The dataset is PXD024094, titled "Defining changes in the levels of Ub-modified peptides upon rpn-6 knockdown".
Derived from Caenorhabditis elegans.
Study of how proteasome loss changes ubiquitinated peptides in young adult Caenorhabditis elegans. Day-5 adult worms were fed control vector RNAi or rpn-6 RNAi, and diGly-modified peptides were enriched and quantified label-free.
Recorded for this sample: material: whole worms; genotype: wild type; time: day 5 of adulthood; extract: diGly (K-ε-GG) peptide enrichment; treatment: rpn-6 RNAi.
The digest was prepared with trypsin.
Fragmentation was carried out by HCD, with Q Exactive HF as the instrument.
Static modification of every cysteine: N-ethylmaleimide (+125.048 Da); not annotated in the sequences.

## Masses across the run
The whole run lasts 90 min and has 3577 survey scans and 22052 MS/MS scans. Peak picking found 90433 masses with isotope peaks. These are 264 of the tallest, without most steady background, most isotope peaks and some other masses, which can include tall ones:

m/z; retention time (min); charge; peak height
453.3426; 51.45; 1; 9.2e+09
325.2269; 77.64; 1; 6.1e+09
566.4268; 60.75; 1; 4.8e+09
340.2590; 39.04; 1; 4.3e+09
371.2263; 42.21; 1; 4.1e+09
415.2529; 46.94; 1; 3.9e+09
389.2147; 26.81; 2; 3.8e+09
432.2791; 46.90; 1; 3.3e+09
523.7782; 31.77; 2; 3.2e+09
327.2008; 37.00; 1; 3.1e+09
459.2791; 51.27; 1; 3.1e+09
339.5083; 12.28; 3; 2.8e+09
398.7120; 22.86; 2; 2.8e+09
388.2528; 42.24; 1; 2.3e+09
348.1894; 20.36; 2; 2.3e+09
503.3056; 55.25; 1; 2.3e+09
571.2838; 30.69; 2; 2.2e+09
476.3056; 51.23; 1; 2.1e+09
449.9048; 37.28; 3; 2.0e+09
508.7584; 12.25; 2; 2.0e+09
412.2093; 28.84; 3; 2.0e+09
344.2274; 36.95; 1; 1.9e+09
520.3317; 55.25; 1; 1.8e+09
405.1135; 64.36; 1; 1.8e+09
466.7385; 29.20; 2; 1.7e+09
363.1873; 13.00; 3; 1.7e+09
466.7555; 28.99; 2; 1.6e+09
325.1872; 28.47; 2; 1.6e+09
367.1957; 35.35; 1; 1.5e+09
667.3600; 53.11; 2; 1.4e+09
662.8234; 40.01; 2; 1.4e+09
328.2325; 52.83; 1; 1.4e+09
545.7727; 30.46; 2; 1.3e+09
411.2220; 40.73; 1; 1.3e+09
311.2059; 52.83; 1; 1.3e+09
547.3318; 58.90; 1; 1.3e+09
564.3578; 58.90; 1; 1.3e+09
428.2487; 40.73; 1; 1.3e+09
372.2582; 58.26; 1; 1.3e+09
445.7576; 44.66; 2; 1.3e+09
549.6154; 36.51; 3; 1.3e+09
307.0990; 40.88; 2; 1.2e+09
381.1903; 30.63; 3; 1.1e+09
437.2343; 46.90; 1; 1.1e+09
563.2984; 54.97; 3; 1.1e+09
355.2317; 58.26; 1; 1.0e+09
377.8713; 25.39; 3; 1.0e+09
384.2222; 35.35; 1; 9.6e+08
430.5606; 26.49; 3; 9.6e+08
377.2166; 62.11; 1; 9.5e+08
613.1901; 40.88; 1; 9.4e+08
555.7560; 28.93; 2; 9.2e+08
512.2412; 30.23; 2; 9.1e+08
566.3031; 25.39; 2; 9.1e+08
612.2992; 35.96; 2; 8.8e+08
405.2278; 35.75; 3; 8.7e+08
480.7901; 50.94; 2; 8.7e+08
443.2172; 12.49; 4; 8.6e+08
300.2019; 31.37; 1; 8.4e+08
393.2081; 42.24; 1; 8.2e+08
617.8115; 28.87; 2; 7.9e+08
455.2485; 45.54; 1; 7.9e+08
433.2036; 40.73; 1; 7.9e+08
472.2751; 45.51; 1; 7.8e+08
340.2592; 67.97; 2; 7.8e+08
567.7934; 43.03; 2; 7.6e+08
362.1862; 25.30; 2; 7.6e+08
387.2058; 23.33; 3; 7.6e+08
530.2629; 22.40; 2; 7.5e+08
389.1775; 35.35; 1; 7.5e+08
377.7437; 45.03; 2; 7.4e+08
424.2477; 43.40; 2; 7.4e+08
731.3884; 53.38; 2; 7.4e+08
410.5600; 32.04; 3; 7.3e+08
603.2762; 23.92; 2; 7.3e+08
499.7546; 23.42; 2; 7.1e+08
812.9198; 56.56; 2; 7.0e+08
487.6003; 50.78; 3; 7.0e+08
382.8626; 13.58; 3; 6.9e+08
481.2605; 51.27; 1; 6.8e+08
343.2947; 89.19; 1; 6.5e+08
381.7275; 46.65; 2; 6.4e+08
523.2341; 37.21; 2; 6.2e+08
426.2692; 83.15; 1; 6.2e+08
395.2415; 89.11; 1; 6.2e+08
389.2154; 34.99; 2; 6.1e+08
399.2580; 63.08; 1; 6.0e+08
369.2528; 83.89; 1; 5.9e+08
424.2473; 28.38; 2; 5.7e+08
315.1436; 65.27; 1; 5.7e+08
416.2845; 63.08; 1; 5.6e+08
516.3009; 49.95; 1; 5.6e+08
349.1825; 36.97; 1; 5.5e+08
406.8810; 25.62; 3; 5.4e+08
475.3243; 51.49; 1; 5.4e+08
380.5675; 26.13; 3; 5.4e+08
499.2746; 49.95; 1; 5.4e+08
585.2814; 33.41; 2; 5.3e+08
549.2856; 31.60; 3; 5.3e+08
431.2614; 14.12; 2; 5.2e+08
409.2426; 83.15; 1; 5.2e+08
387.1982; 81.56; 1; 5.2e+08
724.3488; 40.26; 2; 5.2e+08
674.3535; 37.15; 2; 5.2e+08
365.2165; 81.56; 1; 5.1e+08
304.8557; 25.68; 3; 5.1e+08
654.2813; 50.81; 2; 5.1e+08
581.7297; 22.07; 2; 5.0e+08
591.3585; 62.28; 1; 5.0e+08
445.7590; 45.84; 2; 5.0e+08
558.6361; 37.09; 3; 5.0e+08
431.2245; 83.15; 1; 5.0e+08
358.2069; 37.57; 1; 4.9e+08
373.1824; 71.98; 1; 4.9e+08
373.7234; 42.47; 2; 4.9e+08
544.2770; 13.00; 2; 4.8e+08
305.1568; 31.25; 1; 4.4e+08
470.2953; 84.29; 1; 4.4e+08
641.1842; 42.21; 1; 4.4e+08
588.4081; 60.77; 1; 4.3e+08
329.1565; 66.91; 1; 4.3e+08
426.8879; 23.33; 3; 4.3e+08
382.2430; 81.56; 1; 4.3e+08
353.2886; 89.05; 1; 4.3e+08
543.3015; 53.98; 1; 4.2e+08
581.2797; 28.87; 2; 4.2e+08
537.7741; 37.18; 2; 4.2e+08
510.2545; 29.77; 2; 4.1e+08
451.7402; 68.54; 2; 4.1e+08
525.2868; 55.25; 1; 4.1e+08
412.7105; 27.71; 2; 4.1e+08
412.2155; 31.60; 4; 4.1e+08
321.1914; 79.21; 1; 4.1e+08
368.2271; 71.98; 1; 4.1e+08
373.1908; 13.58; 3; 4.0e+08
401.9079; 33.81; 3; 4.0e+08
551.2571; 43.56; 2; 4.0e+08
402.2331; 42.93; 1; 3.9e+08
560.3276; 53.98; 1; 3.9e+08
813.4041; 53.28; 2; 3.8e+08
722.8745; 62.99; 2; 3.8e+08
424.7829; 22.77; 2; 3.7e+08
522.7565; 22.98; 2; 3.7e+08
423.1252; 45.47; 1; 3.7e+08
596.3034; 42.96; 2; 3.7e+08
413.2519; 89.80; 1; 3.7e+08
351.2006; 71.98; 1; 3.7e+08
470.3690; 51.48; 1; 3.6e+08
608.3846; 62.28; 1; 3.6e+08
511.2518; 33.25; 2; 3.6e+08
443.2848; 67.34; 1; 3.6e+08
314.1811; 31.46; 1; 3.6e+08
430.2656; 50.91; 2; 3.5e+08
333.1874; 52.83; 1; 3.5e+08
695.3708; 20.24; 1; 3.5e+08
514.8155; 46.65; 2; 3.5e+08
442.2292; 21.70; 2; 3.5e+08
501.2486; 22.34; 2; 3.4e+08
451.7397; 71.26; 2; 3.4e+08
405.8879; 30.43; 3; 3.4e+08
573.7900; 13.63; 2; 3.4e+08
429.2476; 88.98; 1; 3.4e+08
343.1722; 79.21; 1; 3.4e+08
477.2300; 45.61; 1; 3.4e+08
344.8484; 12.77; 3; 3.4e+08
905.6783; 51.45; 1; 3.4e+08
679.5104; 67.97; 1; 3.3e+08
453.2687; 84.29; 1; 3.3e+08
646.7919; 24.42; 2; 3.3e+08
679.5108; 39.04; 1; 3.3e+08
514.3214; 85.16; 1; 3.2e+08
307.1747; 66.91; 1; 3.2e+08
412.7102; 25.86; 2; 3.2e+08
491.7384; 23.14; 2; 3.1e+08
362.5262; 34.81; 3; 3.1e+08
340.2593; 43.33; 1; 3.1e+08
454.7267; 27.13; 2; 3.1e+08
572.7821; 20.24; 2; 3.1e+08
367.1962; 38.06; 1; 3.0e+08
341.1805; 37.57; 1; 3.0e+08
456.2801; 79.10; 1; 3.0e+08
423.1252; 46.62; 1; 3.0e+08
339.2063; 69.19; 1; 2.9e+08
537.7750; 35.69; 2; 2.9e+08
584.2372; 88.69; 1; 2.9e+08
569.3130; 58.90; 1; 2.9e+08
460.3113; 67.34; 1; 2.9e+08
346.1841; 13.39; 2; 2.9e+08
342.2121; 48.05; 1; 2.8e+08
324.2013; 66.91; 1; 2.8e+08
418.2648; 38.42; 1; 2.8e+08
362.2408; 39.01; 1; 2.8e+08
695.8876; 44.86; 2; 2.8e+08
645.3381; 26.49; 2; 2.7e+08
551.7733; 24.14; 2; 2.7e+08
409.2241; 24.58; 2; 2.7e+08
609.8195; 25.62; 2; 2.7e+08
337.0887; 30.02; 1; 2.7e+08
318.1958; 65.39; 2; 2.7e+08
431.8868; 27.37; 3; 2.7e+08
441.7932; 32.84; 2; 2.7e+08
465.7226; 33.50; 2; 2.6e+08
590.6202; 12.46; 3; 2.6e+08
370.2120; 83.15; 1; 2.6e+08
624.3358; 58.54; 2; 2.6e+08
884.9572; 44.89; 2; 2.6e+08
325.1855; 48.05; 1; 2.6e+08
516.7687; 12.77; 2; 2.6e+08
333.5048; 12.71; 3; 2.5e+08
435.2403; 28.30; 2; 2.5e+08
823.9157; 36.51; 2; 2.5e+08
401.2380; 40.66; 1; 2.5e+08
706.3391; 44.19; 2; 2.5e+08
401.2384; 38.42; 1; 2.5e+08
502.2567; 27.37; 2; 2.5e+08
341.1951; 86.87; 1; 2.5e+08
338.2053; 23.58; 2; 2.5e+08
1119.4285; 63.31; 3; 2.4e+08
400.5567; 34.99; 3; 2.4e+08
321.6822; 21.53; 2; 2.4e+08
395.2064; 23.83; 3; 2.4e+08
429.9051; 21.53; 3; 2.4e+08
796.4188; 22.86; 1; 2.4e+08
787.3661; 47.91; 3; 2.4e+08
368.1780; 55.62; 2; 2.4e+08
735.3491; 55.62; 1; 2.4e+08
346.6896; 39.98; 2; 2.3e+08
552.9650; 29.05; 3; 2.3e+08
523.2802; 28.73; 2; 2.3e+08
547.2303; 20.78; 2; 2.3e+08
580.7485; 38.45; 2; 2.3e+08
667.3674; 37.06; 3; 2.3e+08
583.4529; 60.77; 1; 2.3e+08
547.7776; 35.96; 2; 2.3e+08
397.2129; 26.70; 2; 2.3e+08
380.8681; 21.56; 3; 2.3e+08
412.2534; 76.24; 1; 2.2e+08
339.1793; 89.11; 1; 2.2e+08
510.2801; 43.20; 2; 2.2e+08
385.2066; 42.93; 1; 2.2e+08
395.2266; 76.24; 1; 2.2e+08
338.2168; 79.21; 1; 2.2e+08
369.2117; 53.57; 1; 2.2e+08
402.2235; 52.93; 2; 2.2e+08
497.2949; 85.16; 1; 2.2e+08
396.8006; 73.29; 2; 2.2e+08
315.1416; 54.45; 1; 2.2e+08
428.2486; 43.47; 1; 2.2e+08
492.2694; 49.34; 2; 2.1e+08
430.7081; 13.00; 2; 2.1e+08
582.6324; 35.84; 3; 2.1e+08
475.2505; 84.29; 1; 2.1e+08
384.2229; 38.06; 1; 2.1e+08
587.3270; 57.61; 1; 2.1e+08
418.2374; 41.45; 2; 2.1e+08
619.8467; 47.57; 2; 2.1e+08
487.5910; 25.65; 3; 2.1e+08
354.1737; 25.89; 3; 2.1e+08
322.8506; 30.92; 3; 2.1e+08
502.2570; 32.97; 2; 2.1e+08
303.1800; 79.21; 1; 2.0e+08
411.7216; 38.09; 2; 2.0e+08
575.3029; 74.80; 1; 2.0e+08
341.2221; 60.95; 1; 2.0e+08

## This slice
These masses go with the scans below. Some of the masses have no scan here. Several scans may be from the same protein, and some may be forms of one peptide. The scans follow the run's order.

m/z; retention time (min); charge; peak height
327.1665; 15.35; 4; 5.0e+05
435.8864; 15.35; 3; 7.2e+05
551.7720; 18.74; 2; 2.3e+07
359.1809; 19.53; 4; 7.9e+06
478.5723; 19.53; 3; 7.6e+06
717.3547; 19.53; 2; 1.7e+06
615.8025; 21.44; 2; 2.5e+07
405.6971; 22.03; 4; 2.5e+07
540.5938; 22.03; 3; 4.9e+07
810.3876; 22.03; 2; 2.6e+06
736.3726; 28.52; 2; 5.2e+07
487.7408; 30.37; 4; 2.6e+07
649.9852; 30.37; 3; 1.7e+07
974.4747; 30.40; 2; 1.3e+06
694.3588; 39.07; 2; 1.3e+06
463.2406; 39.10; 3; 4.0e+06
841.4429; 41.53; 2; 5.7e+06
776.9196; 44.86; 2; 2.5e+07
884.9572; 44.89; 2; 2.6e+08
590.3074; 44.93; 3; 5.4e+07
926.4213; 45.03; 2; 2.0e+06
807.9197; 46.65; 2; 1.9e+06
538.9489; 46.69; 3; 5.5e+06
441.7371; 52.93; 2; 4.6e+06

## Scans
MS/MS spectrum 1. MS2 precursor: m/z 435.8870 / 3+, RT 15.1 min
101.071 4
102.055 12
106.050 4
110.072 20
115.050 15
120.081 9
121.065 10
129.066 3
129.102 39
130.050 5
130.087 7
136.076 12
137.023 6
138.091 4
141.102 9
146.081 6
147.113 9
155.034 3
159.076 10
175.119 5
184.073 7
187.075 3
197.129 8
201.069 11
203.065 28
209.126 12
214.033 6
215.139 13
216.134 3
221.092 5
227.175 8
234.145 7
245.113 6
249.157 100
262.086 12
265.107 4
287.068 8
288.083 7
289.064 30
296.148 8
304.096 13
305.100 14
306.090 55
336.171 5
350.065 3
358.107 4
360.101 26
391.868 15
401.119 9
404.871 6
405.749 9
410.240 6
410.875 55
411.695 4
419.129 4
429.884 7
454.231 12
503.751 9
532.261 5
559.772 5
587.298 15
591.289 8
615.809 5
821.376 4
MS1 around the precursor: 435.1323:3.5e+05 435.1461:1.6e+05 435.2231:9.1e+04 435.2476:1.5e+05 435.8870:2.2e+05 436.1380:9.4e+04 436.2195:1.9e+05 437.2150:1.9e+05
Annotated peaks:
- 129.102: y1-H2O+
- 110.072: imm H
- 215.139: a2+
- 454.231: y4+
- 136.076: imm Y
- 102.055: a1+
- 147.113: y1+
- 591.289: y5+
- 296.148: y5++
- 130.087: y1-NH3+
- 234.145: y2+
- 429.884: prec-H2O+++
- 532.261: y8++
- 821.376: y7+
- 216.134: y2-H2O+
Proposed sequence: ELK(+114.04)TEHGYSK (0.90)

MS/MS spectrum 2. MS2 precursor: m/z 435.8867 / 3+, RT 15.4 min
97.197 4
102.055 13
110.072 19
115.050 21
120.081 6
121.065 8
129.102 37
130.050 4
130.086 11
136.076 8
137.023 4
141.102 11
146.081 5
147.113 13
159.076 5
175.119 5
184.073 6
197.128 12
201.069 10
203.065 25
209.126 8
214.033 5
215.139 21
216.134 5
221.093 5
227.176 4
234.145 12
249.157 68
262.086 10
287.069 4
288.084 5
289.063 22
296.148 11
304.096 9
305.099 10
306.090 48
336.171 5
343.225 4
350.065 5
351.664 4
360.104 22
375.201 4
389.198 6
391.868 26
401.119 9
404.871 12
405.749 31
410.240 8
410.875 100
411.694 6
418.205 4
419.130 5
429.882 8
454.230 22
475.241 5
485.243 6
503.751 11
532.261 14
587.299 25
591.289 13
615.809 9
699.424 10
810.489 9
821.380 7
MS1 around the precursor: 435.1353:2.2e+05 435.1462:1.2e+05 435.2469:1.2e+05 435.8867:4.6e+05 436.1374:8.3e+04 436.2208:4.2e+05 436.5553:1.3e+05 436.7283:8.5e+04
Same precursor as scan 1 and at about the same time. The peaks in common include scan 1's y1+, y2+, y4+, y5+, y5++, y7+ and y8++.
Annotated peaks:
- 129.102: y1-H2O+
- 454.230: y4+
- 215.139: a2+
- 110.072: imm H
- 532.261: y8++
- 147.113: y1+
- 591.289: y5+
- 102.055: a1+
- 234.145: y2+
- 296.148: y5++
- 130.086: y1-NH3+
- 136.076: imm Y
- 429.882: prec-H2O+++
- 821.380: y7+
- 216.134: y2-H2O+
- 351.664: y6-H2O++
- 418.205: b6-NH3++
Proposed sequence: ELK(+114.04)TEHGYSK (0.99)

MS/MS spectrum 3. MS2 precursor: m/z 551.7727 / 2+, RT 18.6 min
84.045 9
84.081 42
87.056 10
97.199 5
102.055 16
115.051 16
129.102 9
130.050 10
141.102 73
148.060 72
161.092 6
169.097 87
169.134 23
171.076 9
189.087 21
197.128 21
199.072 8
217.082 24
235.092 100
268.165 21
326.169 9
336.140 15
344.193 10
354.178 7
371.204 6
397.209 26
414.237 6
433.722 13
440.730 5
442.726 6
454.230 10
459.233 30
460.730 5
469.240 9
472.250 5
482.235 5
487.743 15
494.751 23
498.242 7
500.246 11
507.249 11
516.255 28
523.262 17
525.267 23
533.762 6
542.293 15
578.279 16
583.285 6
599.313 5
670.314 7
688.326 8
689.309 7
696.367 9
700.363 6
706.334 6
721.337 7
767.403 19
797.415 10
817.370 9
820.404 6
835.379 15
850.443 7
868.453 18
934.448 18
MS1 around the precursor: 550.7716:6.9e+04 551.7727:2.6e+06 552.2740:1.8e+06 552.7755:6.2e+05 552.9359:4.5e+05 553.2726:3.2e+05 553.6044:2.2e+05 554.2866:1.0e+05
Annotated peaks:
- 235.092: y2+
- 169.097: b2+
- 141.102: a2+
- 148.060: y1+
- 516.255: y8++
- 397.209: b4+
- 217.082: y2-H2O+
- 525.267: b5+
- 169.134: int. PV-CO
- 197.128: int. PV
- 189.087: int. TS
- 268.165: b3+
- 767.403: b6+
- 868.453: b7+
- 934.448: y7+
- 102.055: imm E
- 578.279: y4+
- 835.379: y6+
- 336.140: y3+
- 500.246: int. EQK(+114.04)
- 454.230: int. PVEQ
- 797.415: int. PVEQK(+114.04)T
- 130.050: y1-H2O+
- 344.193: int. K(+114.04)T
- 469.240: b8-H2O++
- 84.045: imm E-H2O
- 696.367: int. PVEQK(+114.04)
- 326.169: int. PVE
- 817.370: y6-H2O+
- 171.076: int. TS-H2O
- 688.326: y5-H2O+
- 689.309: y5-NH3+
- 850.443: b7-H2O+
- 706.334: y5+
- 371.204: int. QK(+114.04)
- 161.092: int. TS-CO
- 599.313: int. VEQK(+114.04)
- 482.235: int. EQK(+114.04)-H2O
- 472.250: int. QK(+114.04)T
Proposed sequence: APVEQK(+114.04)TSE (0.99)

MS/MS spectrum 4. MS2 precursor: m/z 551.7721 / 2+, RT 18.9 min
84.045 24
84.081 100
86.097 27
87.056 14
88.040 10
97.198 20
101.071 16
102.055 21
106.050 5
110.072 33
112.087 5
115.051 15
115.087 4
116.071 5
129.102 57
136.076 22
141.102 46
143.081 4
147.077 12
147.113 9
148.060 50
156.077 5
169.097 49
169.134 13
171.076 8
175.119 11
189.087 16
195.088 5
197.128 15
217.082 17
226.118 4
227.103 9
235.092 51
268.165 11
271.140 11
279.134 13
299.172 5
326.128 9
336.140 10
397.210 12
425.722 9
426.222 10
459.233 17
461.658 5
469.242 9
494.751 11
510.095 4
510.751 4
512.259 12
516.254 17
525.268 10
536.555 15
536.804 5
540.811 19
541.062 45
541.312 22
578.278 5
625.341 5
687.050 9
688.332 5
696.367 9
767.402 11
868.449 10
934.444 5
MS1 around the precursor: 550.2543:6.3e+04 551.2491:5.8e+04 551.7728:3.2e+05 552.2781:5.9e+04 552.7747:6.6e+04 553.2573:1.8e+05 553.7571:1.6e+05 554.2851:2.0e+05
The same precursor as scan 3 and at about the same time. Recurring here: scan 3's b6+, b7+, y1+, y2+, y3+, y4+, y7+ and y8++.
Annotated peaks:
- 235.092: y2+
- 148.060: y1+
- 169.097: b2+
- 141.102: a2+
- 84.045: imm E-H2O
- 102.055: imm E
- 516.254: y8++
- 217.082: y2-H2O+
- 101.071: imm Q
- 397.210: b4+
- 268.165: b3+
- 767.402: b6+
- 868.449: b7+
- 426.222: b7-H2O++ isotope
- 336.140: y3+
- 525.268: b5+
- 425.722: b7-H2O++
- 469.242: b8-H2O++
- 696.367: int. PVEQK(+114.04)
- 688.332: y5-H2O+
- 934.444: y7+
- 578.278: y4+
Proposed sequence: APVEQK(+114.04)TSE (0.99)

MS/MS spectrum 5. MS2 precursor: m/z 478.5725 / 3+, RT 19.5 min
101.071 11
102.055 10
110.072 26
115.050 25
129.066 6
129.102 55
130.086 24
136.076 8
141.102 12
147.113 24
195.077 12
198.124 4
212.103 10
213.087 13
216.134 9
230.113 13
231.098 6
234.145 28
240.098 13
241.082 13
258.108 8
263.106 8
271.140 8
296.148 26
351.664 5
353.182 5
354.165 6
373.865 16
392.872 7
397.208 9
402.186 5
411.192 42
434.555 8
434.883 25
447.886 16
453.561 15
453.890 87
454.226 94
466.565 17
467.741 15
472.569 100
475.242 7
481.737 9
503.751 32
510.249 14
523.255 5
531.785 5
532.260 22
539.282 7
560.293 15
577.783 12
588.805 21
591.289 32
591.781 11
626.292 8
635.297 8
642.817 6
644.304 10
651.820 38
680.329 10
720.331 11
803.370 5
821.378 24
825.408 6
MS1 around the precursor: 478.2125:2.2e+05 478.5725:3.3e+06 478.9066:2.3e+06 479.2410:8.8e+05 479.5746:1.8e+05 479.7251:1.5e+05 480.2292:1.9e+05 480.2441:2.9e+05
Compared with scan 1, this peptide measures about 128.06 Da heavier. Shared peaks include scan 1's y1+, y2+, y4+, y5+, y5++, y7+ and y8++.
Annotated peaks:
- 472.569: prec-H2O+++
- 454.226: y4+
- 129.102: y1-H2O+
- 411.192: y7++
- 591.289: y5+
- 234.145: y2+
- 110.072: imm H
- 296.148: y5++
- 130.086: y1-NH3+
- 821.378: y7+
- 147.113: y1+
- 532.260: y8++
- 588.805: y9++
- 510.249: b8-H2O++
- 241.082: b2-NH3+
- 213.087: int. TE-H2O
- 230.113: a2+
- 240.098: b2-H2O+
- 591.781: b9-H2O++
- 101.071: a1+
- 720.331: y6+
- 644.304: b10++
- 102.055: imm E
- 397.208: y3+
- 216.134: y2-H2O+
- 481.737: b7-H2O++
- 635.297: b10-H2O++
- 136.076: imm Y
- 258.108: b2+
- 392.872: y9+++
- 825.408: b6-H2O+
- 354.165: b3-NH3+
- 231.098: int. TE
- 803.370: y7-H2O+
- 353.182: b3-H2O+
- 523.255: y8-H2O++
- 351.664: y6-H2O++
- 402.186: y7-H2O++
Proposed sequence: QELK(+114.04)TEHGYSK (0.99)

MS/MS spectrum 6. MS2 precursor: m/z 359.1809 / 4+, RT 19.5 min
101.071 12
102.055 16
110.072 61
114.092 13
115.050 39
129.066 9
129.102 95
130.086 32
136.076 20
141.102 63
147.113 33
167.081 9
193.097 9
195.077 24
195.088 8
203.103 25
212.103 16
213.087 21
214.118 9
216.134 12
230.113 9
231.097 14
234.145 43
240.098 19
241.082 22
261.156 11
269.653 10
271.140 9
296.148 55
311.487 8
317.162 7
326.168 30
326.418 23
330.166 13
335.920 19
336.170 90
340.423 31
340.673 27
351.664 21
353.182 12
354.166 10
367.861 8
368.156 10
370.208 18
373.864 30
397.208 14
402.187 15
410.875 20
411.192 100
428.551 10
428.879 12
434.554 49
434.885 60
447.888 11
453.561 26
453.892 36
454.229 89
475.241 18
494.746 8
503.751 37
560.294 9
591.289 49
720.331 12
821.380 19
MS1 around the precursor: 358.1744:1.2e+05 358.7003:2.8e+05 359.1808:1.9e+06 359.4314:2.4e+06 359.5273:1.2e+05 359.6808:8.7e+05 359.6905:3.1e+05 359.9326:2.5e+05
Same neutral mass as scan 5, at another charge and at about the same time. The peaks in common include that scan's y2+, y3+, y4+, y5+, y5++, y6+, y7+ and y7++.
Annotated peaks:
- 411.192: y7++
- 129.102: y1-H2O+
- 454.229: y4+
- 110.072: imm H
- 296.148: y5++
- 591.289: y5+
- 234.145: y2+
- 147.113: y1+
- 130.086: y1-NH3+
- 241.082: b2-NH3+
- 351.664: y6-H2O++
- 136.076: imm Y
- 821.380: y7+
- 240.098: b2-H2O+
- 102.055: imm E
- 402.187: y7-H2O++
- 397.208: y3+
- 216.134: y2-H2O+
- 101.071: a1+
- 720.331: y6+
- 353.182: b3-H2O+
- 354.166: b3-NH3+
- 368.156: int. TEH
- 230.113: a2+
Proposed sequence: QELK(+114.04)TEHGYSK (0.99)

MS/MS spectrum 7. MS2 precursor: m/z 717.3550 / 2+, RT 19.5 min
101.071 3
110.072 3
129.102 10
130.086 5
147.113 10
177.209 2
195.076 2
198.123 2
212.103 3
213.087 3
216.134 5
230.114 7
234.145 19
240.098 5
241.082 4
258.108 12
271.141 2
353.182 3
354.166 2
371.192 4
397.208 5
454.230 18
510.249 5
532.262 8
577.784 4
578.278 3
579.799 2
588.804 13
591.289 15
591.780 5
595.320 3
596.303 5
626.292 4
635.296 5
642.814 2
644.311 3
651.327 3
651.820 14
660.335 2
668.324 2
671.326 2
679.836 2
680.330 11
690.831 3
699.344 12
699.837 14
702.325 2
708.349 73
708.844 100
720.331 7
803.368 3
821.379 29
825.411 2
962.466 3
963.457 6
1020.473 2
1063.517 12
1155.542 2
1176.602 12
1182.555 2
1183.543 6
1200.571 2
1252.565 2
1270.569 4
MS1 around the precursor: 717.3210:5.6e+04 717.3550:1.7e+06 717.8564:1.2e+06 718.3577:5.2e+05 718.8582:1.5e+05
Same neutral mass as scan 5, in a different charge state and at about the same time. Shared peaks include scan 5's y2+, y3+, y4+, y5+, y6+, y7+, y8++ and y9++.
Annotated peaks:
- 708.844: prec-NH3++
- 708.349: prec-H2O++
- 821.379: y7+
- 234.145: y2+
- 454.230: y4+
- 591.289: y5+
- 588.804: y9++
- 258.108: b2+
- 1063.517: y8+
- 1176.602: y9+
- 147.113: y1+
- 129.102: y1-H2O+
- 532.262: y8++
- 230.114: a2+
- 720.331: y6+
- 1183.543: b9-NH3+
- 963.457: b7-NH3+
- 240.098: b2-H2O+
- 397.208: y3+
- 130.086: y1-NH3+
- 635.296: b10-H2O++
- 510.249: b8-H2O++
- 591.780: b9-H2O++
- 596.303: b4-NH3+
- 216.134: y2-H2O+
- 371.192: b3+
- 241.082: b2-NH3+
- 1270.569: b10-NH3+
- 110.072: imm H
- 803.368: y7-H2O+
- 101.071: a1+
- 595.320: b4-H2O+
- 962.466: b7-H2O+
- 353.182: b3-H2O+
- 825.411: b6-H2O+
- 1020.473: b8-NH3+
- 1200.571: b9+
- 579.799: y9-H2O++
- 354.166: b3-NH3+
- 1182.555: b9-H2O+
- 702.325: y6-H2O+
Proposed sequence: QELK(+114.04)TEHGYSK (0.99)

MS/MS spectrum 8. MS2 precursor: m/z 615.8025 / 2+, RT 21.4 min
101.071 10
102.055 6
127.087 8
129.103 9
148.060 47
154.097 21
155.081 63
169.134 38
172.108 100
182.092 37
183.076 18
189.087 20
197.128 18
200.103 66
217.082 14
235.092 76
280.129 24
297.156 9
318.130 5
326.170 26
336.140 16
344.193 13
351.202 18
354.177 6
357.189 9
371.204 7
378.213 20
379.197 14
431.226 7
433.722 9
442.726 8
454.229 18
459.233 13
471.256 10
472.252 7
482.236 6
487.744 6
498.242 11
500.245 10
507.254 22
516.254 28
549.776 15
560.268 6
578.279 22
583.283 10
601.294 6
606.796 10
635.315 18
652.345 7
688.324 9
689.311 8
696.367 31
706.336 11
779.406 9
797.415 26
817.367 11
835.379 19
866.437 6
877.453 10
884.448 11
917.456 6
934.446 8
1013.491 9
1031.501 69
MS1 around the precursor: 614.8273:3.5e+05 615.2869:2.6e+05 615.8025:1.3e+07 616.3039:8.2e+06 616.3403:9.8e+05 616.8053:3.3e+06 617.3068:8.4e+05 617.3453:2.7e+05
Compared with scan 3, this peptide measures about 128.06 Da heavier. The peaks in common include that scan's y1+, y2+, y3+, y4+, y5+, y6+, y7+ and y8++. Moved by the same mass: scan 3's b2+ to 297.156 (b3+ here).
Annotated peaks:
- 172.108: a2+
- 235.092: y2+
- 1031.501: y8+
- 200.103: b2+
- 148.060: y1+
- 169.134: int. PV-CO
- 182.092: b2-H2O+
- 696.367: int. PVEQK(+114.04)
- 516.254: y8++
- 797.415: int. PVEQK(+114.04)T
- 326.170: int. PVE
- 280.129: b3-NH3+
- 578.279: y4+
- 507.254: b5-H2O+
- 378.213: b4-H2O+
- 189.087: int. TS
- 835.379: y6+
- 635.315: b6-H2O+
- 454.229: int. PVEQ
- 183.076: b2-NH3+
- 197.128: int. PV
- 336.140: y3+
- 217.082: y2-H2O+
- 379.197: b4-NH3+
- 344.193: int. K(+114.04)T
- 706.336: y5+
- 817.367: y6-H2O+
- 877.453: b7-H2O+
- 500.245: int. EQK(+114.04)
- 101.071: a1+
- 606.796: prec-H2O++
- 297.156: b3+
- 688.324: y5-H2O+
- 1013.491: y8-H2O+
- 689.311: y5-NH3+
- 934.446: y7+
- 431.226: int. K(+114.04)TS
- 472.252: int. QK(+114.04)T
- 371.204: int. QK(+114.04)
- 482.236: int. EQK(+114.04)-H2O
- 102.055: imm E
- 601.294: int. EQK(+114.04)T
- 560.268: y4-H2O+
- 318.130: y3-H2O+
Proposed sequence: QAPVEQK(+114.04)TSE (0.99)

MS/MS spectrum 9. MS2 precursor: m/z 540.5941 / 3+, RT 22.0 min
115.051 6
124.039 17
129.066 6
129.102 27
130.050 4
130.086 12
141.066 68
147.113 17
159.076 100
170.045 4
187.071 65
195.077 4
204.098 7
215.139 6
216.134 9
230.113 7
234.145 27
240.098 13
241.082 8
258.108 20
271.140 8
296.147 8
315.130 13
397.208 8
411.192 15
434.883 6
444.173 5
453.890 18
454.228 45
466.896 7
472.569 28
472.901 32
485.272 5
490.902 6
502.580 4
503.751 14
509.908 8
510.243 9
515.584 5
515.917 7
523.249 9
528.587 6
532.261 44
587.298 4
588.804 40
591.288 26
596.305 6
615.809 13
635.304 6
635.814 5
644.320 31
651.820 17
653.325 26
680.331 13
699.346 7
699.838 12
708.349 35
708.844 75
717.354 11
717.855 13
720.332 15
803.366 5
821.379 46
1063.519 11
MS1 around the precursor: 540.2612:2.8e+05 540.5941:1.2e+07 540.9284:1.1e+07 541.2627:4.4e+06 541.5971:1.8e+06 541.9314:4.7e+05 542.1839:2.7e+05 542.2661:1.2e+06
Compared with scan 5, this peptide measures about 186.06 Da heavier. Recurring here: scan 5's y4+, y5+, y5++, y6+, y7+, y7++, y8++ and y9++. Shifted by that mass: that scan's b2+ to 444.173 (b4+ here).
Annotated peaks:
- 159.076: a2+
- 708.844: y11-NH3++
- 187.071: b2+
- 821.379: y7+
- 454.228: y4+
- 532.261: y8++
- 588.804: y9++
- 708.349: y11-H2O++
- 644.320: y10-H2O++
- 129.102: y1-H2O+
- 234.145: y2+
- 591.288: y5+
- 653.325: y10++
- 258.108: int. EQ
- 147.113: y1+
- 720.332: y6+
- 411.192: y7++
- 315.130: b3+
- 717.855: y11++ isotope
- 240.098: int. EQ-H2O
- 130.086: y1-NH3+
- 717.354: y11++
- 1063.519: y8+
- 216.134: y2-H2O+
- 296.147: y5++
- 397.208: y3+
- 230.113: int. EQ-CO
- 444.173: b4+
- 803.366: y7-H2O+
- 485.272: int. ELK(+114.04)
Proposed sequence: GEQELK(+114.04)TEHGYSK (0.99)

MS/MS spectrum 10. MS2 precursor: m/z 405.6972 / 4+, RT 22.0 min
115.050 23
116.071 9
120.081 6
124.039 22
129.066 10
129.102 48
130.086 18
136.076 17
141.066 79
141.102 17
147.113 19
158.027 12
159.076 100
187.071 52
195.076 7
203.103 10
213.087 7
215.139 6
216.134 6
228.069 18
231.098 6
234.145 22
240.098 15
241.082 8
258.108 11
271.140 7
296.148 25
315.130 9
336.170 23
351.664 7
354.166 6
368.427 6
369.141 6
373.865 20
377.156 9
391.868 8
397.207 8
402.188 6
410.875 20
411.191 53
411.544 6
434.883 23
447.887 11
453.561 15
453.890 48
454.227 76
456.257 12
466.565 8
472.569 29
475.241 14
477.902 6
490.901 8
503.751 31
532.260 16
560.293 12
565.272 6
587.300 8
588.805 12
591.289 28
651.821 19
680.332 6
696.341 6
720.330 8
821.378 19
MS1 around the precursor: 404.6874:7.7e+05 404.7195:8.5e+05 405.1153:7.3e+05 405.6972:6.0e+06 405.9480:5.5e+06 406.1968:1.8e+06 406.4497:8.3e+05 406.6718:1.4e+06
Same neutral mass as scan 9, in a different charge state and at about the same time. Shared peaks include scan 9's y4+, y5+, y5++, y6+, y7+, y7++, y8++ and y9++.
Annotated peaks:
- 159.076: a2+
- 454.227: y4+
- 411.191: y7++
- 187.071: b2+
- 129.102: y1-H2O+
- 591.289: y5+
- 296.148: y5++
- 234.145: y2+
- 147.113: y1+
- 821.378: y7+
- 130.086: y1-NH3+
- 136.076: imm Y
- 532.260: y8++
- 240.098: int. EQ-H2O
- 588.805: y9++
- 258.108: int. EQ
- 203.103: int. TE-CO
- 315.130: b3+
- 720.330: y6+
- 397.207: y3+
- 351.664: y6-H2O++
- 213.087: int. TE-H2O
- 216.134: y2-H2O+
- 231.098: int. TE
- 402.188: y7-H2O++
Proposed sequence: GEQELK(+114.04)TEHGYSK (0.99)

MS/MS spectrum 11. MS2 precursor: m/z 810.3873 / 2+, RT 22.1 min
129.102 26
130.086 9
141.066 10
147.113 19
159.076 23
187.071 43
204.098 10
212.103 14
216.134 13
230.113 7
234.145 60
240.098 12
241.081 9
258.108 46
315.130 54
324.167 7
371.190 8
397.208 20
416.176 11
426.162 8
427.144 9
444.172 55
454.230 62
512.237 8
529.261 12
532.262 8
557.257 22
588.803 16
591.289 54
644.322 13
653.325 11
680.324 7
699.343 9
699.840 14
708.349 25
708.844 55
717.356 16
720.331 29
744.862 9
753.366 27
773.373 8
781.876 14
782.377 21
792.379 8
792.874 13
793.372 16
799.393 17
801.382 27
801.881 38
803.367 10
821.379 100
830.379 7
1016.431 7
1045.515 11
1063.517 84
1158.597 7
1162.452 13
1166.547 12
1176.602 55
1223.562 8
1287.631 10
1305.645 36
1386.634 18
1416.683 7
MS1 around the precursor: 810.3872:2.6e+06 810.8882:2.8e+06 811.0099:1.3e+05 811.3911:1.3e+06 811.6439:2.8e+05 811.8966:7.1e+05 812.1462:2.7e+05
Same neutral mass as scan 10, at another charge and at about the same time. The peaks in common include scan 10's y2+, y3+, y4+, y5+, y6+, y7+, y8++ and y9++.
Annotated peaks:
- 821.379: y7+
- 1063.517: y8+
- 454.230: y4+
- 234.145: y2+
- 444.172: b4+
- 708.844: y11-NH3++
- 1176.602: y9+
- 591.289: y5+
- 315.130: b3+
- 258.108: int. EQ
- 187.071: b2+
- 801.881: prec-NH3++
- 1305.645: y10+
- 720.331: y6+
- 801.382: prec-H2O++
- 129.102: y1-H2O+
- 708.349: y11-H2O++
- 159.076: a2+
- 557.257: b5+
- 782.377: y12++ isotope
- 397.208: y3+
- 147.113: y1+
- 1386.634: b11+
- 799.393: b6+
- 717.356: y11++
- 588.803: y9++
- 781.876: y12++
- 644.322: y10-H2O++
- 216.134: y2-H2O+
- 529.261: a5+
- 1166.547: b9+
- 240.098: int. EQ-H2O
- 416.176: a4+
- 1045.515: y8-H2O+
- 653.325: y10++
- 1287.631: y10-H2O+
- 803.367: y7-H2O+
- 130.086: y1-NH3+
- 427.144: b4-NH3+
- 532.262: y8++
- 426.162: b4-H2O+
- 1223.562: b10+
- 371.190: int. QEL
- 1158.597: y9-H2O+
- 1416.683: y11-NH3+
- 230.113: int. EQ-CO
Proposed sequence: GEQELK(+114.04)TEHGYSK (0.99)

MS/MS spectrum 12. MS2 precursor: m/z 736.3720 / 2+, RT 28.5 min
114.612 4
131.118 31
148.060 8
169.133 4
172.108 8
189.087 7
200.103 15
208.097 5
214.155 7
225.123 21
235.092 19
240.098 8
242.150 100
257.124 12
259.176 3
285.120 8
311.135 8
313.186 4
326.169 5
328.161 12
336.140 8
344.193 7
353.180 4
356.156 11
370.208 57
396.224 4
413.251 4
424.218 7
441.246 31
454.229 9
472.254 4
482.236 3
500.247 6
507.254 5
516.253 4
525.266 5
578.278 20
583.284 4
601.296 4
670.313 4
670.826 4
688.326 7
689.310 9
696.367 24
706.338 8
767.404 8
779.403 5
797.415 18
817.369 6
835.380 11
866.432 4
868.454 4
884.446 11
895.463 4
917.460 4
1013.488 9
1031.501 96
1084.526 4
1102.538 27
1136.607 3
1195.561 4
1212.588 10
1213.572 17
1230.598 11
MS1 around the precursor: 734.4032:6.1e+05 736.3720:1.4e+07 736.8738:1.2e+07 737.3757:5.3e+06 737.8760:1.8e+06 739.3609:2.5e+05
Against scan 8, this peptide measures about 241.14 Da heavier. The peaks in common include that scan's y1+, y2+, y3+, y4+, y5+, y6+, y8+ and y8++. Shifted by that mass: that scan's b2+ to 441.246 (b4+ here).
Annotated peaks:
- 242.150: b2+
- 1031.501: y8+
- 370.208: b3+
- 441.246: b4+
- 1102.538: y9+
- 696.367: int. PVEQK(+114.04)
- 225.123: b2-NH3+
- 578.278: y4+
- 235.092: y2+
- 797.415: int. PVEQK(+114.04)T
- 1213.572: y10-NH3+
- 200.103: int. QA
- 257.124: int. QQ
- 328.161: int. QQA
- 835.380: y6+
- 1230.598: y10+
- 1212.588: y10-H2O+
- 454.229: int. PVEQ
- 689.310: y5-NH3+
- 1013.488: y8-H2O+
- 148.060: y1+
- 706.338: y5+
- 336.140: y3+
- 172.108: int. QA-CO
- 214.155: a2+
- 189.087: int. TS
- 688.326: y5-H2O+
- 344.193: int. K(+114.04)T
- 424.218: b4-NH3+
- 817.369: y6-H2O+
- 500.247: int. EQK(+114.04)
- 507.254: y8-H2O++
- 326.169: int. PVE
- 396.224: int. QAPV
- 670.826: y11-H2O++
- 516.253: y8++
- 353.180: b3-NH3+
- 601.296: int. EQK(+114.04)T
- 413.251: a4+
- 1084.526: y9-H2O+
- 472.254: int. QK(+114.04)T
- 1136.607: b9+
- 482.236: int. EQK(+114.04)-H2O
Proposed sequence: IQQAPVEQK(+114.04)TSE (0.99)

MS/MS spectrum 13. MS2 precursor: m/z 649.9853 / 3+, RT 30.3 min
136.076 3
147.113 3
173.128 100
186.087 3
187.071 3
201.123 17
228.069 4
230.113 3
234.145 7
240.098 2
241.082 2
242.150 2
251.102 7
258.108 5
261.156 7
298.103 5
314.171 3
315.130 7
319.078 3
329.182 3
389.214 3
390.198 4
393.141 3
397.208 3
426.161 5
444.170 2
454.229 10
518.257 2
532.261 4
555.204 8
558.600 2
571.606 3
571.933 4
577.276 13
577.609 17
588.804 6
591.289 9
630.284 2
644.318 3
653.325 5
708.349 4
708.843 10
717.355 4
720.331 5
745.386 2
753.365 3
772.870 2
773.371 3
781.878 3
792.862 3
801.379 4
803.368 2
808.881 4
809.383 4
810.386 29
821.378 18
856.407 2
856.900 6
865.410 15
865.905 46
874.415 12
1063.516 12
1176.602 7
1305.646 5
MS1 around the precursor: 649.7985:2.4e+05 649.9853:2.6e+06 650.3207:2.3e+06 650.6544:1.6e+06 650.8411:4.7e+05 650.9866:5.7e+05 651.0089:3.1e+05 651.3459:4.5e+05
Against scan 9, this peptide measures about 328.17 Da heavier. Shared peaks include that scan's y5+, y6+, y7+, y8+, y8++, y9++, y10++ and y11++.
Annotated peaks:
- 173.128: a2+
- 865.905: y14-NH3++
- 810.386: y13++
- 821.378: y7+
- 201.123: b2+
- 865.410: y14-H2O++
- 874.415: y14++
- 1063.516: y8+
- 454.229: y4+
- 708.843: y11-NH3++
- 591.289: y5+
- 1176.602: y9+
- 251.102: int. YS
- 315.130: int. QGE
- 234.145: y2+
- 588.804: y9++
- 653.325: y10++
- 720.331: y6+
- 1305.646: y10+
- 258.108: int. EQ
- 717.355: y11++
- 801.379: y13-H2O++
- 708.349: y11-H2O++
- 532.261: y8++
- 781.878: y12++
- 329.182: b3+
- 147.113: y1+
- 773.371: y12-H2O++ isotope
- 136.076: imm Y
- 397.208: y3+
- 187.071: int. GE
- 230.113: int. EQ-CO
- 186.087: int. QG
- 240.098: int. EQ-H2O
- 444.170: int. GEQE
- 772.870: y12-H2O++
- 242.150: int. IQ
- 803.368: y7-H2O+
Proposed sequence: SIQGEQELK(+114.04)TEHGYSK (0.99)

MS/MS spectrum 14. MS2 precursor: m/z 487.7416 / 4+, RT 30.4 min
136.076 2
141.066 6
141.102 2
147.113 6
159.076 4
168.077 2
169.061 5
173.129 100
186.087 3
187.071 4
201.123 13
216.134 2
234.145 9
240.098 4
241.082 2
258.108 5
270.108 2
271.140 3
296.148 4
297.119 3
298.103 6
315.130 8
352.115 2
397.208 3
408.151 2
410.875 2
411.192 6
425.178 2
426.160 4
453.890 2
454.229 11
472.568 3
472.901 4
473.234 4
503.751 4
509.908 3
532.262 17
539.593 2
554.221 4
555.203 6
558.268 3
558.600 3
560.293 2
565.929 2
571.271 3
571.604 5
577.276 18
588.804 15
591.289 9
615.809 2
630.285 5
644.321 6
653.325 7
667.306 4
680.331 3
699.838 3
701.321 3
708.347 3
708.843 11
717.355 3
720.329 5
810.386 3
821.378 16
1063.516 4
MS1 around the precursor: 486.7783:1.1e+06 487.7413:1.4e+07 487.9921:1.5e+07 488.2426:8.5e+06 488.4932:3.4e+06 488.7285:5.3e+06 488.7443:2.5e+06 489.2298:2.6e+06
The same neutral mass as scan 13, in a different charge state and at about the same time. Shared peaks include scan 13's y6+, y7+, y8+, y8++, y9++, y10++, y11++ and y13++.
Annotated peaks:
- 173.129: a2+
- 532.262: y8++
- 821.378: y7+
- 588.804: y9++
- 201.123: b2+
- 708.843: y11-NH3++
- 454.229: y4+
- 591.289: y5+
- 234.145: y2+
- 315.130: int. QGE
- 653.325: y10++
- 411.192: y7++
- 644.321: y10-H2O++
- 147.113: y1+
- 258.108: int. EQ
- 169.061: int. GE-H2O
- 720.329: y6+
- 296.148: y5++
- 159.076: int. GE-CO
- 187.071: int. GE
- 473.234: int. K(+114.04)TE
- 1063.516: y8+
- 240.098: int. EQ-H2O
- 810.386: y13++
- 297.119: int. QGE-H2O
- 717.355: y11++
- 708.347: y11-H2O++
- 397.208: y3+
- 186.087: int. QG
- 425.178: int. TEHG
- 216.134: y2-H2O+
- 136.076: imm Y
Proposed sequence: SIQGEQELK(+114.04)TEHGYSK (0.99)

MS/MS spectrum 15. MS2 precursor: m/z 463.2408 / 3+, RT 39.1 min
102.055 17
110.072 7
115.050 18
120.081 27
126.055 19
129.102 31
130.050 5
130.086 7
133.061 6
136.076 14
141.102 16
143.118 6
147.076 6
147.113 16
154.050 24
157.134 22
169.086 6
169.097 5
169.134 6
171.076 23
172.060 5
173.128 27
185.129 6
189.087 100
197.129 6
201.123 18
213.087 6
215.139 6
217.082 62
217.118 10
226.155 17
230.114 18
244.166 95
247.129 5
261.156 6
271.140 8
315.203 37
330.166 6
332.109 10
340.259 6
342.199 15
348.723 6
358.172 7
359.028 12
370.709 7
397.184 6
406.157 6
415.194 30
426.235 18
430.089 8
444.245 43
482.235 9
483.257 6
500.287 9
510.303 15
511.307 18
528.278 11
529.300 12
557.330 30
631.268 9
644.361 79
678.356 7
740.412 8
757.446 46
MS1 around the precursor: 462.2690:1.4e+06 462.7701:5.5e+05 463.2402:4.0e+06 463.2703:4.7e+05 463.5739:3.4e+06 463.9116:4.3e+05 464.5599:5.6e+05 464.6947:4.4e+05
Annotated peaks:
- 189.087: a2+
- 244.166: y2+
- 644.361: y6+
- 217.082: b2+
- 757.446: y7+
- 444.245: y4+
- 315.203: y3+
- 129.102: y1-H2O+
- 415.194: int. DGK(+114.04)
- 557.330: y5+
- 173.128: int. LS-CO
- 426.235: y4-H2O+
- 201.123: int. LS
- 226.155: y2-H2O+
- 102.055: imm E
- 147.113: y1+
- 141.102: int. AP-CO
- 528.278: int. DGK(+114.04)L
- 332.109: b3+
- 631.268: b5+
- 740.412: y7-NH3+
- 130.086: y1-NH3+
- 370.709: y7-NH3++
- 330.166: int. SIE
- 169.097: int. AP
Proposed sequence: SEDGK(+114.04)LSIEAPK (0.99)

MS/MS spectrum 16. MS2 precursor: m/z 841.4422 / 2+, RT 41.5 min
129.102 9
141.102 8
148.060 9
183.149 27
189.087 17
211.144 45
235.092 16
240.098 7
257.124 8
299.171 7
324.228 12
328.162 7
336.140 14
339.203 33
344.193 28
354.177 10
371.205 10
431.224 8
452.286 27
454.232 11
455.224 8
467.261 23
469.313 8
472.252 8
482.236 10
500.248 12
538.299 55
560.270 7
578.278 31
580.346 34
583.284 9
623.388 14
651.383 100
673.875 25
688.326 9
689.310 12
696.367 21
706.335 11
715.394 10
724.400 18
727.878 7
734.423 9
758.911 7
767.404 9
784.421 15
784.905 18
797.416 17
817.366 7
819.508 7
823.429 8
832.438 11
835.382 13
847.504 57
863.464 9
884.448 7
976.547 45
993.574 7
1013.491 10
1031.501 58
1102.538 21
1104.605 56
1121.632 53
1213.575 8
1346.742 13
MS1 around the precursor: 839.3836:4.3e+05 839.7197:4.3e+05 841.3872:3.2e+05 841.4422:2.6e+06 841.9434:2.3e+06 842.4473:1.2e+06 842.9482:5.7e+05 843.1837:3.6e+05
Compared with scan 12, this peptide measures about 210.14 Da heavier. Shared peaks include scan 12's y1+, y2+, y3+, y4+, y5+, y6+, y8+ and y9+. Shifted by that mass: scan 12's b2+ to 452.286 (b4+ here), b3+ to 580.346 (b5+ here), b4+ to 651.383 (b6+ here), b9+ to 1346.742 (b11+ here).
Annotated peaks:
- 651.383: b6+
- 1031.501: y8+
- 847.504: b8+
- 1104.605: b10+
- 538.299: int. PIQQA
- 211.144: b2+
- 976.547: b9+
- 580.346: b5+
- 339.203: int. PIQ
- 578.278: y4+
- 344.193: int. K(+114.04)T
- 183.149: a2+
- 452.286: b4+
- 673.875: b11++
- 467.261: int. PIQQ
- 1102.538: y9+
- 696.367: int. PVEQK(+114.04)
- 724.400: b12++
- 784.905: y13++
- 797.416: int. PVEQK(+114.04)T
- 189.087: int. TS
- 235.092: y2+
- 336.140: y3+
- 623.388: a6+
- 1346.742: b11+
- 835.382: y6+
- 689.310: y5-NH3+
- 324.228: b3+
- 500.248: int. EQK(+114.04)
- 454.232: int. PVEQ
- 706.335: y5+
- 832.438: prec-H2O++
- 482.236: int. EQK(+114.04)-H2O
- 715.394: b12-H2O++
- 1013.491: y8-H2O+
- 371.205: int. QK(+114.04)
- 148.060: y1+
- 688.326: y5-H2O+
- 431.224: int. K(+114.04)TS
- 1213.575: y10-NH3+
- 472.252: int. QK(+114.04)T
- 257.124: int. QQ
- 560.270: y4-H2O+
- 758.911: b13-H2O++
- 328.162: int. QQA
- 817.366: y6-H2O+
- 819.508: a8+
Proposed sequence: IPIQQAPVEQK(+114.04)TSE (0.99)

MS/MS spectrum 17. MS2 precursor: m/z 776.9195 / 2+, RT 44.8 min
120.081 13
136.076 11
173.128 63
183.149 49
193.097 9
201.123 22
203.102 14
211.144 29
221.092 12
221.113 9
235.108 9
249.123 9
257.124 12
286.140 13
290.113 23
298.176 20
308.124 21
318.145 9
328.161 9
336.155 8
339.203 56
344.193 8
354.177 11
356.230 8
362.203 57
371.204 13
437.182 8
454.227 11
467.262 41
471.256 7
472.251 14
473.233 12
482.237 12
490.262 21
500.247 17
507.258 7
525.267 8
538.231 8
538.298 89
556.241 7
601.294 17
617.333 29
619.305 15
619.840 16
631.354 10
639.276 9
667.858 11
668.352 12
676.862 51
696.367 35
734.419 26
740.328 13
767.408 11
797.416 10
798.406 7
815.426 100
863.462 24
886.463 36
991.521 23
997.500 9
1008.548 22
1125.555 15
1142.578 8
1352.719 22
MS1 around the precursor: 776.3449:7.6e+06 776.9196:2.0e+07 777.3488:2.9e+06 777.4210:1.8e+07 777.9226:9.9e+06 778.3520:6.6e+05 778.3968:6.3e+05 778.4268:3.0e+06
Annotated peaks:
- 815.426: y6+
- 538.298: int. PIQQA
- 173.128: a2+
- 362.203: y2+
- 339.203: int. PIQ
- 676.862: y11++
- 183.149: int. IP-CO
- 467.262: int. PIQQ
- 886.463: y7+
- 696.367: int. PVEQK(+114.04)
- 211.144: int. IP
- 1352.719: y11+
- 201.123: b2+
- 490.262: y3+
- 298.176: b3+
- 500.247: int. EQK(+114.04)
- 601.294: y4-H2O+
- 1125.555: y9-NH3+
- 619.305: y4+
- 472.251: y3-H2O+
- 371.204: int. QK(+114.04)
- 473.233: y3-NH3+
- 482.237: int. EQK(+114.04)-H2O
- 668.352: y11-NH3++
- 257.124: int. QQ
- 667.858: y11-H2O++
- 454.227: int. PVEQ
- 797.416: y6-H2O+
- 328.161: int. QQA
- 997.500: y8-NH3+
- 1142.578: y9+
- 344.193: y2-H2O+
- 798.406: y6-NH3+
Proposed sequence: SIPIQQAPVEQK(+114.04)T (0.99)

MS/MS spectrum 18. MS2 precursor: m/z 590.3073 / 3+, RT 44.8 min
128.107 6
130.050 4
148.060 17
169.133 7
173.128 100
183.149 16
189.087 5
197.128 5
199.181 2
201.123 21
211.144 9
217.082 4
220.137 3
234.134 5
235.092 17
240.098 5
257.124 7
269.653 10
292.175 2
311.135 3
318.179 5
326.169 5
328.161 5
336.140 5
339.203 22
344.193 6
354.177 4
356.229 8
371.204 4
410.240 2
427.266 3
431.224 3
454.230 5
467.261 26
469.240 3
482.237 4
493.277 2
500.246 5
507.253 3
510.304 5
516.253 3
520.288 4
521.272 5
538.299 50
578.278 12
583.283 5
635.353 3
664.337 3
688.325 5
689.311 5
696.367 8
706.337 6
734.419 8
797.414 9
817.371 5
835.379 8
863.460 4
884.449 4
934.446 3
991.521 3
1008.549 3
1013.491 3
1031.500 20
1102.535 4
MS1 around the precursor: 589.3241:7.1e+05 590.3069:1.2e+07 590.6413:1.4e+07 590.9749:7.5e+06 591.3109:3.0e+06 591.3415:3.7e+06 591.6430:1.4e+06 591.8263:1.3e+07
Against scan 16, this peptide measures about 87.03 Da heavier. Recurring here: that scan's y1+, y2+, y3+, y4+, y5+, y6+, y8+ and y9+.
Annotated peaks:
- 173.128: a2+
- 538.299: int. PIQQA
- 467.261: int. PIQQ
- 339.203: int. PIQ
- 201.123: b2+
- 1031.500: y8+
- 148.060: y1+
- 235.092: y2+
- 183.149: int. IP-CO
- 578.278: y4+
- 211.144: int. IP
- 797.414: int. PVEQK(+114.04)T
- 696.367: int. PVEQK(+114.04)
- 835.379: y6+
- 257.124: int. QQ
- 169.133: int. PV-CO
- 344.193: int. K(+114.04)T
- 706.337: y5+
- 688.325: y5-H2O+
- 189.087: int. TS
- 689.311: y5-NH3+
- 328.161: int. QQA
- 336.140: y3+
- 817.371: y6-H2O+
- 500.246: int. EQK(+114.04)
- 454.230: int. PVEQ
- 197.128: int. PV
- 326.169: int. PVE
- 482.237: int. EQK(+114.04)-H2O
- 130.050: y1-H2O+
- 217.082: y2-H2O+
- 371.204: int. QK(+114.04)
- 1102.535: y9+
- 635.353: int. PIQQAP
- 1013.491: y8-H2O+
- 516.253: y8++
- 431.224: int. K(+114.04)TS
- 507.253: y8-H2O++
- 934.446: y7+
Proposed sequence: SIPIQQAPVEQK(+114.04)TSE (0.99)

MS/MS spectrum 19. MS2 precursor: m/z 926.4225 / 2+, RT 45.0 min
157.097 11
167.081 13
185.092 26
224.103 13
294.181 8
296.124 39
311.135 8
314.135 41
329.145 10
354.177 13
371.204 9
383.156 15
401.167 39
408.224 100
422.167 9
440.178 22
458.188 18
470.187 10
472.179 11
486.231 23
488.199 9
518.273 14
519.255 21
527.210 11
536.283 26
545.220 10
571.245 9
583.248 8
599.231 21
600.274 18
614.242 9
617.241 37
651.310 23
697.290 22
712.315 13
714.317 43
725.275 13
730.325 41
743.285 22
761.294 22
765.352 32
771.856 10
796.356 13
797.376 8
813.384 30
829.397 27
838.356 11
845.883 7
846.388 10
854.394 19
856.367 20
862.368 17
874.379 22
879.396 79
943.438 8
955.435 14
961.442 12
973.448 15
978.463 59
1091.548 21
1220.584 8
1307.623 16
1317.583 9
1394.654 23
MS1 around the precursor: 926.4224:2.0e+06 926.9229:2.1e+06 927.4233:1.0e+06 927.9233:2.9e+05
Annotated peaks:
- 408.224: y2+
- 879.396: y6+
- 978.463: y7+
- 314.135: int. PSE
- 296.124: int. PSE-H2O
- 401.167: int. SPSE
- 617.241: int. PSESSE
- 765.352: y5+
- 185.092: int. SP
- 536.283: y3+
- 486.231: int. DQK(+114.04)
- 1394.654: y11+
- 651.310: y4+
- 761.294: b8+
- 440.178: b5-H2O+
- 874.379: b9+
- 743.285: b8-H2O+
- 1091.548: y8+
- 519.255: y3-NH3+
- 856.367: b9-H2O+
- 854.394: y14++
- 458.188: b5+
- 600.274: int. NDQK(+114.04)
- 862.368: y6-NH3+
- 1307.623: y10+
- 973.448: b10+
- 955.435: b10-H2O+
- 518.273: y3-H2O+
- 167.081: int. SP-H2O
- 224.103: b3-H2O+
- 961.442: y7-NH3+
- 527.210: b6-H2O+
- 157.097: int. SP-CO
- 472.179: int. NNDQ
- 329.145: b4+
- 545.220: b6+
- 846.388: a9+
- 371.204: int. QK(+114.04)
- 488.199: int. PSESS
- 614.242: b7-H2O+
- 1220.584: y9+
- 311.135: b4-H2O+
- 845.883: y14-NH3++
Proposed sequence: GSPSESSEIVNNDQK(+114.04)F (0.99)

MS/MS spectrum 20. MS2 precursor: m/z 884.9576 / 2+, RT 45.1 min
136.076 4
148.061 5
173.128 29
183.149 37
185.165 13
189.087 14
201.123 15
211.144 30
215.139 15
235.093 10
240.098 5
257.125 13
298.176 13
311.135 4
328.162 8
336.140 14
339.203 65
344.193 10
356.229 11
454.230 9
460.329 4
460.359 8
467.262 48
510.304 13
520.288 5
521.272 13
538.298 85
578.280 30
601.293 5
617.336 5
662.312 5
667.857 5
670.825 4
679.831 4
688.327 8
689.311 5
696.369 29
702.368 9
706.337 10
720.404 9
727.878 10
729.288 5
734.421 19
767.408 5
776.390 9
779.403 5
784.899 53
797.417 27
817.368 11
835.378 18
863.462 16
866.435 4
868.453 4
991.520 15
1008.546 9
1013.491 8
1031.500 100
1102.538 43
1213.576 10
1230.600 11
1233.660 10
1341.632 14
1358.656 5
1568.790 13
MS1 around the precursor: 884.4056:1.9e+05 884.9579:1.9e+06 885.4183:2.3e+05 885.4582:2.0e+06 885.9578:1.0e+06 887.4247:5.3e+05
Same neutral mass as scan 18, at another charge and at about the same time. The peaks in common include scan 18's y1+, y2+, y3+, y4+, y5+, y6+, y8+ and y9+.
Annotated peaks:
- 1031.500: y8+
- 538.298: int. PIQQA
- 339.203: int. PIQ
- 784.899: y13++
- 467.262: int. PIQQ
- 1102.538: y9+
- 183.149: int. IP-CO
- 211.144: int. IP
- 578.280: y4+
- 173.128: a2+
- 696.369: int. PVEQK(+114.04)
- 797.417: int. PVEQK(+114.04)T
- 835.378: y6+
- 201.123: b2+
- 1341.632: y11-NH3+
- 336.140: y3+
- 189.087: int. TS
- 257.125: int. QQ
- 298.176: b3+
- 1568.790: y13+
- 1230.600: y10+
- 817.368: y6-H2O+
- 344.193: int. K(+114.04)T
- 706.337: y5+
- 235.093: y2+
- 1213.576: y10-NH3+
- 776.390: y13-NH3++
- 720.404: b7-H2O+
- 454.230: int. PVEQ
- 1013.491: y8-H2O+
- 328.162: int. QQA
- 688.327: y5-H2O+
- 601.293: int. EQK(+114.04)T
- 689.311: y5-NH3+
- 148.061: y1+
- 1358.656: y11+
- 679.831: y11++
- 670.825: y11-H2O++
Proposed sequence: SIPIQQAPVEQK(+114.04)TSE (0.99)

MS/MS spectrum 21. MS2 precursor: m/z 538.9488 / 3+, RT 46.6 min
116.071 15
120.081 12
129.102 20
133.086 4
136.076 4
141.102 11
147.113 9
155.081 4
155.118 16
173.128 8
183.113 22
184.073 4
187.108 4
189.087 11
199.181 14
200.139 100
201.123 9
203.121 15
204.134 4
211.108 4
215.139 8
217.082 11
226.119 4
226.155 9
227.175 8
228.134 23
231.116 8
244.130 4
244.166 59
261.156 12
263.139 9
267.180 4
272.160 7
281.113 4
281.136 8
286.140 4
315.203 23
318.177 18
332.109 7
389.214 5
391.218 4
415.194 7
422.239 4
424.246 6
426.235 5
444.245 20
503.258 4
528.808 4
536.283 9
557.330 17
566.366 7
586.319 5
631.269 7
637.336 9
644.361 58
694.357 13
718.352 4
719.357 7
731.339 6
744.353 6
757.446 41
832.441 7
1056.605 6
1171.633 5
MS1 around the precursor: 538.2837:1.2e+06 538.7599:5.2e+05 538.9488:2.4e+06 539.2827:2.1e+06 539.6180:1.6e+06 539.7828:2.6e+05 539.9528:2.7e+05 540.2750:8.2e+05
Relative to scan 15, this peptide measures about 227.12 Da heavier. Recurring here: scan 15's y1+, y2+, y3+, y4+, y5+, y6+ and y7+.
Annotated peaks:
- 200.139: a2+
- 244.166: y2+
- 644.361: y6+
- 757.446: y7+
- 228.134: b2+
- 315.203: y3+
- 183.113: int. LS-H2O
- 129.102: y1-H2O+
- 444.245: y4+
- 557.330: y5+
- 694.357: y12++
- 217.082: int. SE
- 189.087: int. SE-CO
- 226.155: y2-H2O+
- 147.113: y1+
- 201.123: int. LS
- 173.128: int. LS-CO
- 332.109: int. SED
- 415.194: int. DGK(+114.04)
- 1056.605: y9+
- 426.235: y4-H2O+
- 1171.633: y10+
- 586.319: y10++
- 211.108: b2-NH3+
- 528.808: y9++
Proposed sequence: NLSEDGK(+114.04)LSIEAPK (0.99)

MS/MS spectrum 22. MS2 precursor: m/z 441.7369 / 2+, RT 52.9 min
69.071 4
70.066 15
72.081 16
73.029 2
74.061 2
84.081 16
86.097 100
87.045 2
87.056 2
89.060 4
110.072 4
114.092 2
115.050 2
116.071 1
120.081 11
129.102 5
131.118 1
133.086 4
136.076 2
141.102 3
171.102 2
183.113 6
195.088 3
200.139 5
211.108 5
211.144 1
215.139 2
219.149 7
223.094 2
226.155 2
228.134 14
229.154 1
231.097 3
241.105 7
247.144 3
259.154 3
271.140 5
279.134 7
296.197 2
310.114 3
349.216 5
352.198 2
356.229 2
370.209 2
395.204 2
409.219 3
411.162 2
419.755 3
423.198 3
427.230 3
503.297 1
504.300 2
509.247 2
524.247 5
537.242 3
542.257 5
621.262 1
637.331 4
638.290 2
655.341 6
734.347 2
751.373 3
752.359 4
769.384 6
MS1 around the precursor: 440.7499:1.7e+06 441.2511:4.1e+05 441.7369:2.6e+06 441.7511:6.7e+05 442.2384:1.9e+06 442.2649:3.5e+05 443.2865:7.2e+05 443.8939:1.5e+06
Annotated peaks:
- 86.097: imm L/I
- 228.134: b2+
- 769.384: y7+
- 655.341: y6+
- 524.247: y5-H2O+
- 200.139: a2+
- 211.108: b2-NH3+
- 542.257: y5+
- 752.359: y7-NH3+
- 110.072: imm H
- 637.331: y6-H2O+
- 427.230: y4+
- 195.088: int. GH
- 409.219: y4-H2O+
- 423.198: int. LDGH
- 751.373: b7+
- 310.114: int. DGH
- 370.209: y3+
- 87.056: imm N
- 352.198: y3-H2O+
- 734.347: b7-NH3+
- 74.061: imm T
- 411.162: int. DGHT
- 114.092: y1-H2O+
- 215.139: y2-H2O+
Proposed sequence: INLDGHTL (0.99)

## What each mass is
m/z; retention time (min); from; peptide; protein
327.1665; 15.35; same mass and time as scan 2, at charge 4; ELK(+114.04)TEHGYSK; hsp-16.1
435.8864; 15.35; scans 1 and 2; ELK(+114.04)TEHGYSK; hsp-16.1
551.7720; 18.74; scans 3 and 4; APVEQK(+114.04)TSE; hsp-16.1
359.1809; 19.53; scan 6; QELK(+114.04)TEHGYSK; hsp-16.1
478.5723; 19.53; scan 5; QELK(+114.04)TEHGYSK; hsp-16.1
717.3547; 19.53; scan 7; QELK(+114.04)TEHGYSK; hsp-16.1
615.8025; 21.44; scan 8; QAPVEQK(+114.04)TSE; hsp-16.1
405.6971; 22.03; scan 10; GEQELK(+114.04)TEHGYSK; hsp-16.1
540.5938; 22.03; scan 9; GEQELK(+114.04)TEHGYSK; hsp-16.1
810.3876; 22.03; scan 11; GEQELK(+114.04)TEHGYSK; hsp-16.1
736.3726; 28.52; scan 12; IQQAPVEQK(+114.04)TSE; hsp-16.1
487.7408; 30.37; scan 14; SIQGEQELK(+114.04)TEHGYSK; hsp-16.1
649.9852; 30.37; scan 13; SIQGEQELK(+114.04)TEHGYSK; hsp-16.1
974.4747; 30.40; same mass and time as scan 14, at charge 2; SIQGEQELK(+114.04)TEHGYSK; hsp-16.1
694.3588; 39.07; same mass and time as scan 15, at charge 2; SEDGK(+114.04)LSIEAPK; hsp-16.1 (or a close relative)
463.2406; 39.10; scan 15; SEDGK(+114.04)LSIEAPK; hsp-16.1 (or a close relative)
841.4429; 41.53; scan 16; IPIQQAPVEQK(+114.04)TSE; hsp-16.1
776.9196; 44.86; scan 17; SIPIQQAPVEQK(+114.04)T; hsp-16.1
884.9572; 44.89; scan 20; SIPIQQAPVEQK(+114.04)TSE; hsp-16.1
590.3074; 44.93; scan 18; SIPIQQAPVEQK(+114.04)TSE; hsp-16.1
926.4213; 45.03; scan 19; GSPSESSEIVNNDQK(+114.04)F; hsp-16.1
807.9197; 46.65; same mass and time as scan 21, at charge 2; NLSEDGK(+114.04)LSIEAPK; hsp-16.1 (or a close relative)
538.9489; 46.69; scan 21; NLSEDGK(+114.04)LSIEAPK; hsp-16.1 (or a close relative)
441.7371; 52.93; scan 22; INLDGHTL; hsp-16.1

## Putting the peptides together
- Scans 1, 2, 3, 4, 5, 6, 7, 8, 9, 10, 11, 12, 13, 14, 15, 16, 17, 18, 19, 20, 21 and 22: 14 peptides of Heat shock protein Hsp-16.1/Hsp-16.11 (hsp-16.1, P34696). These scans cover residues 35-50, 66-89, 110-123 and 131-145 of its 145 residues. 2 of the peptides could also come from a close relative.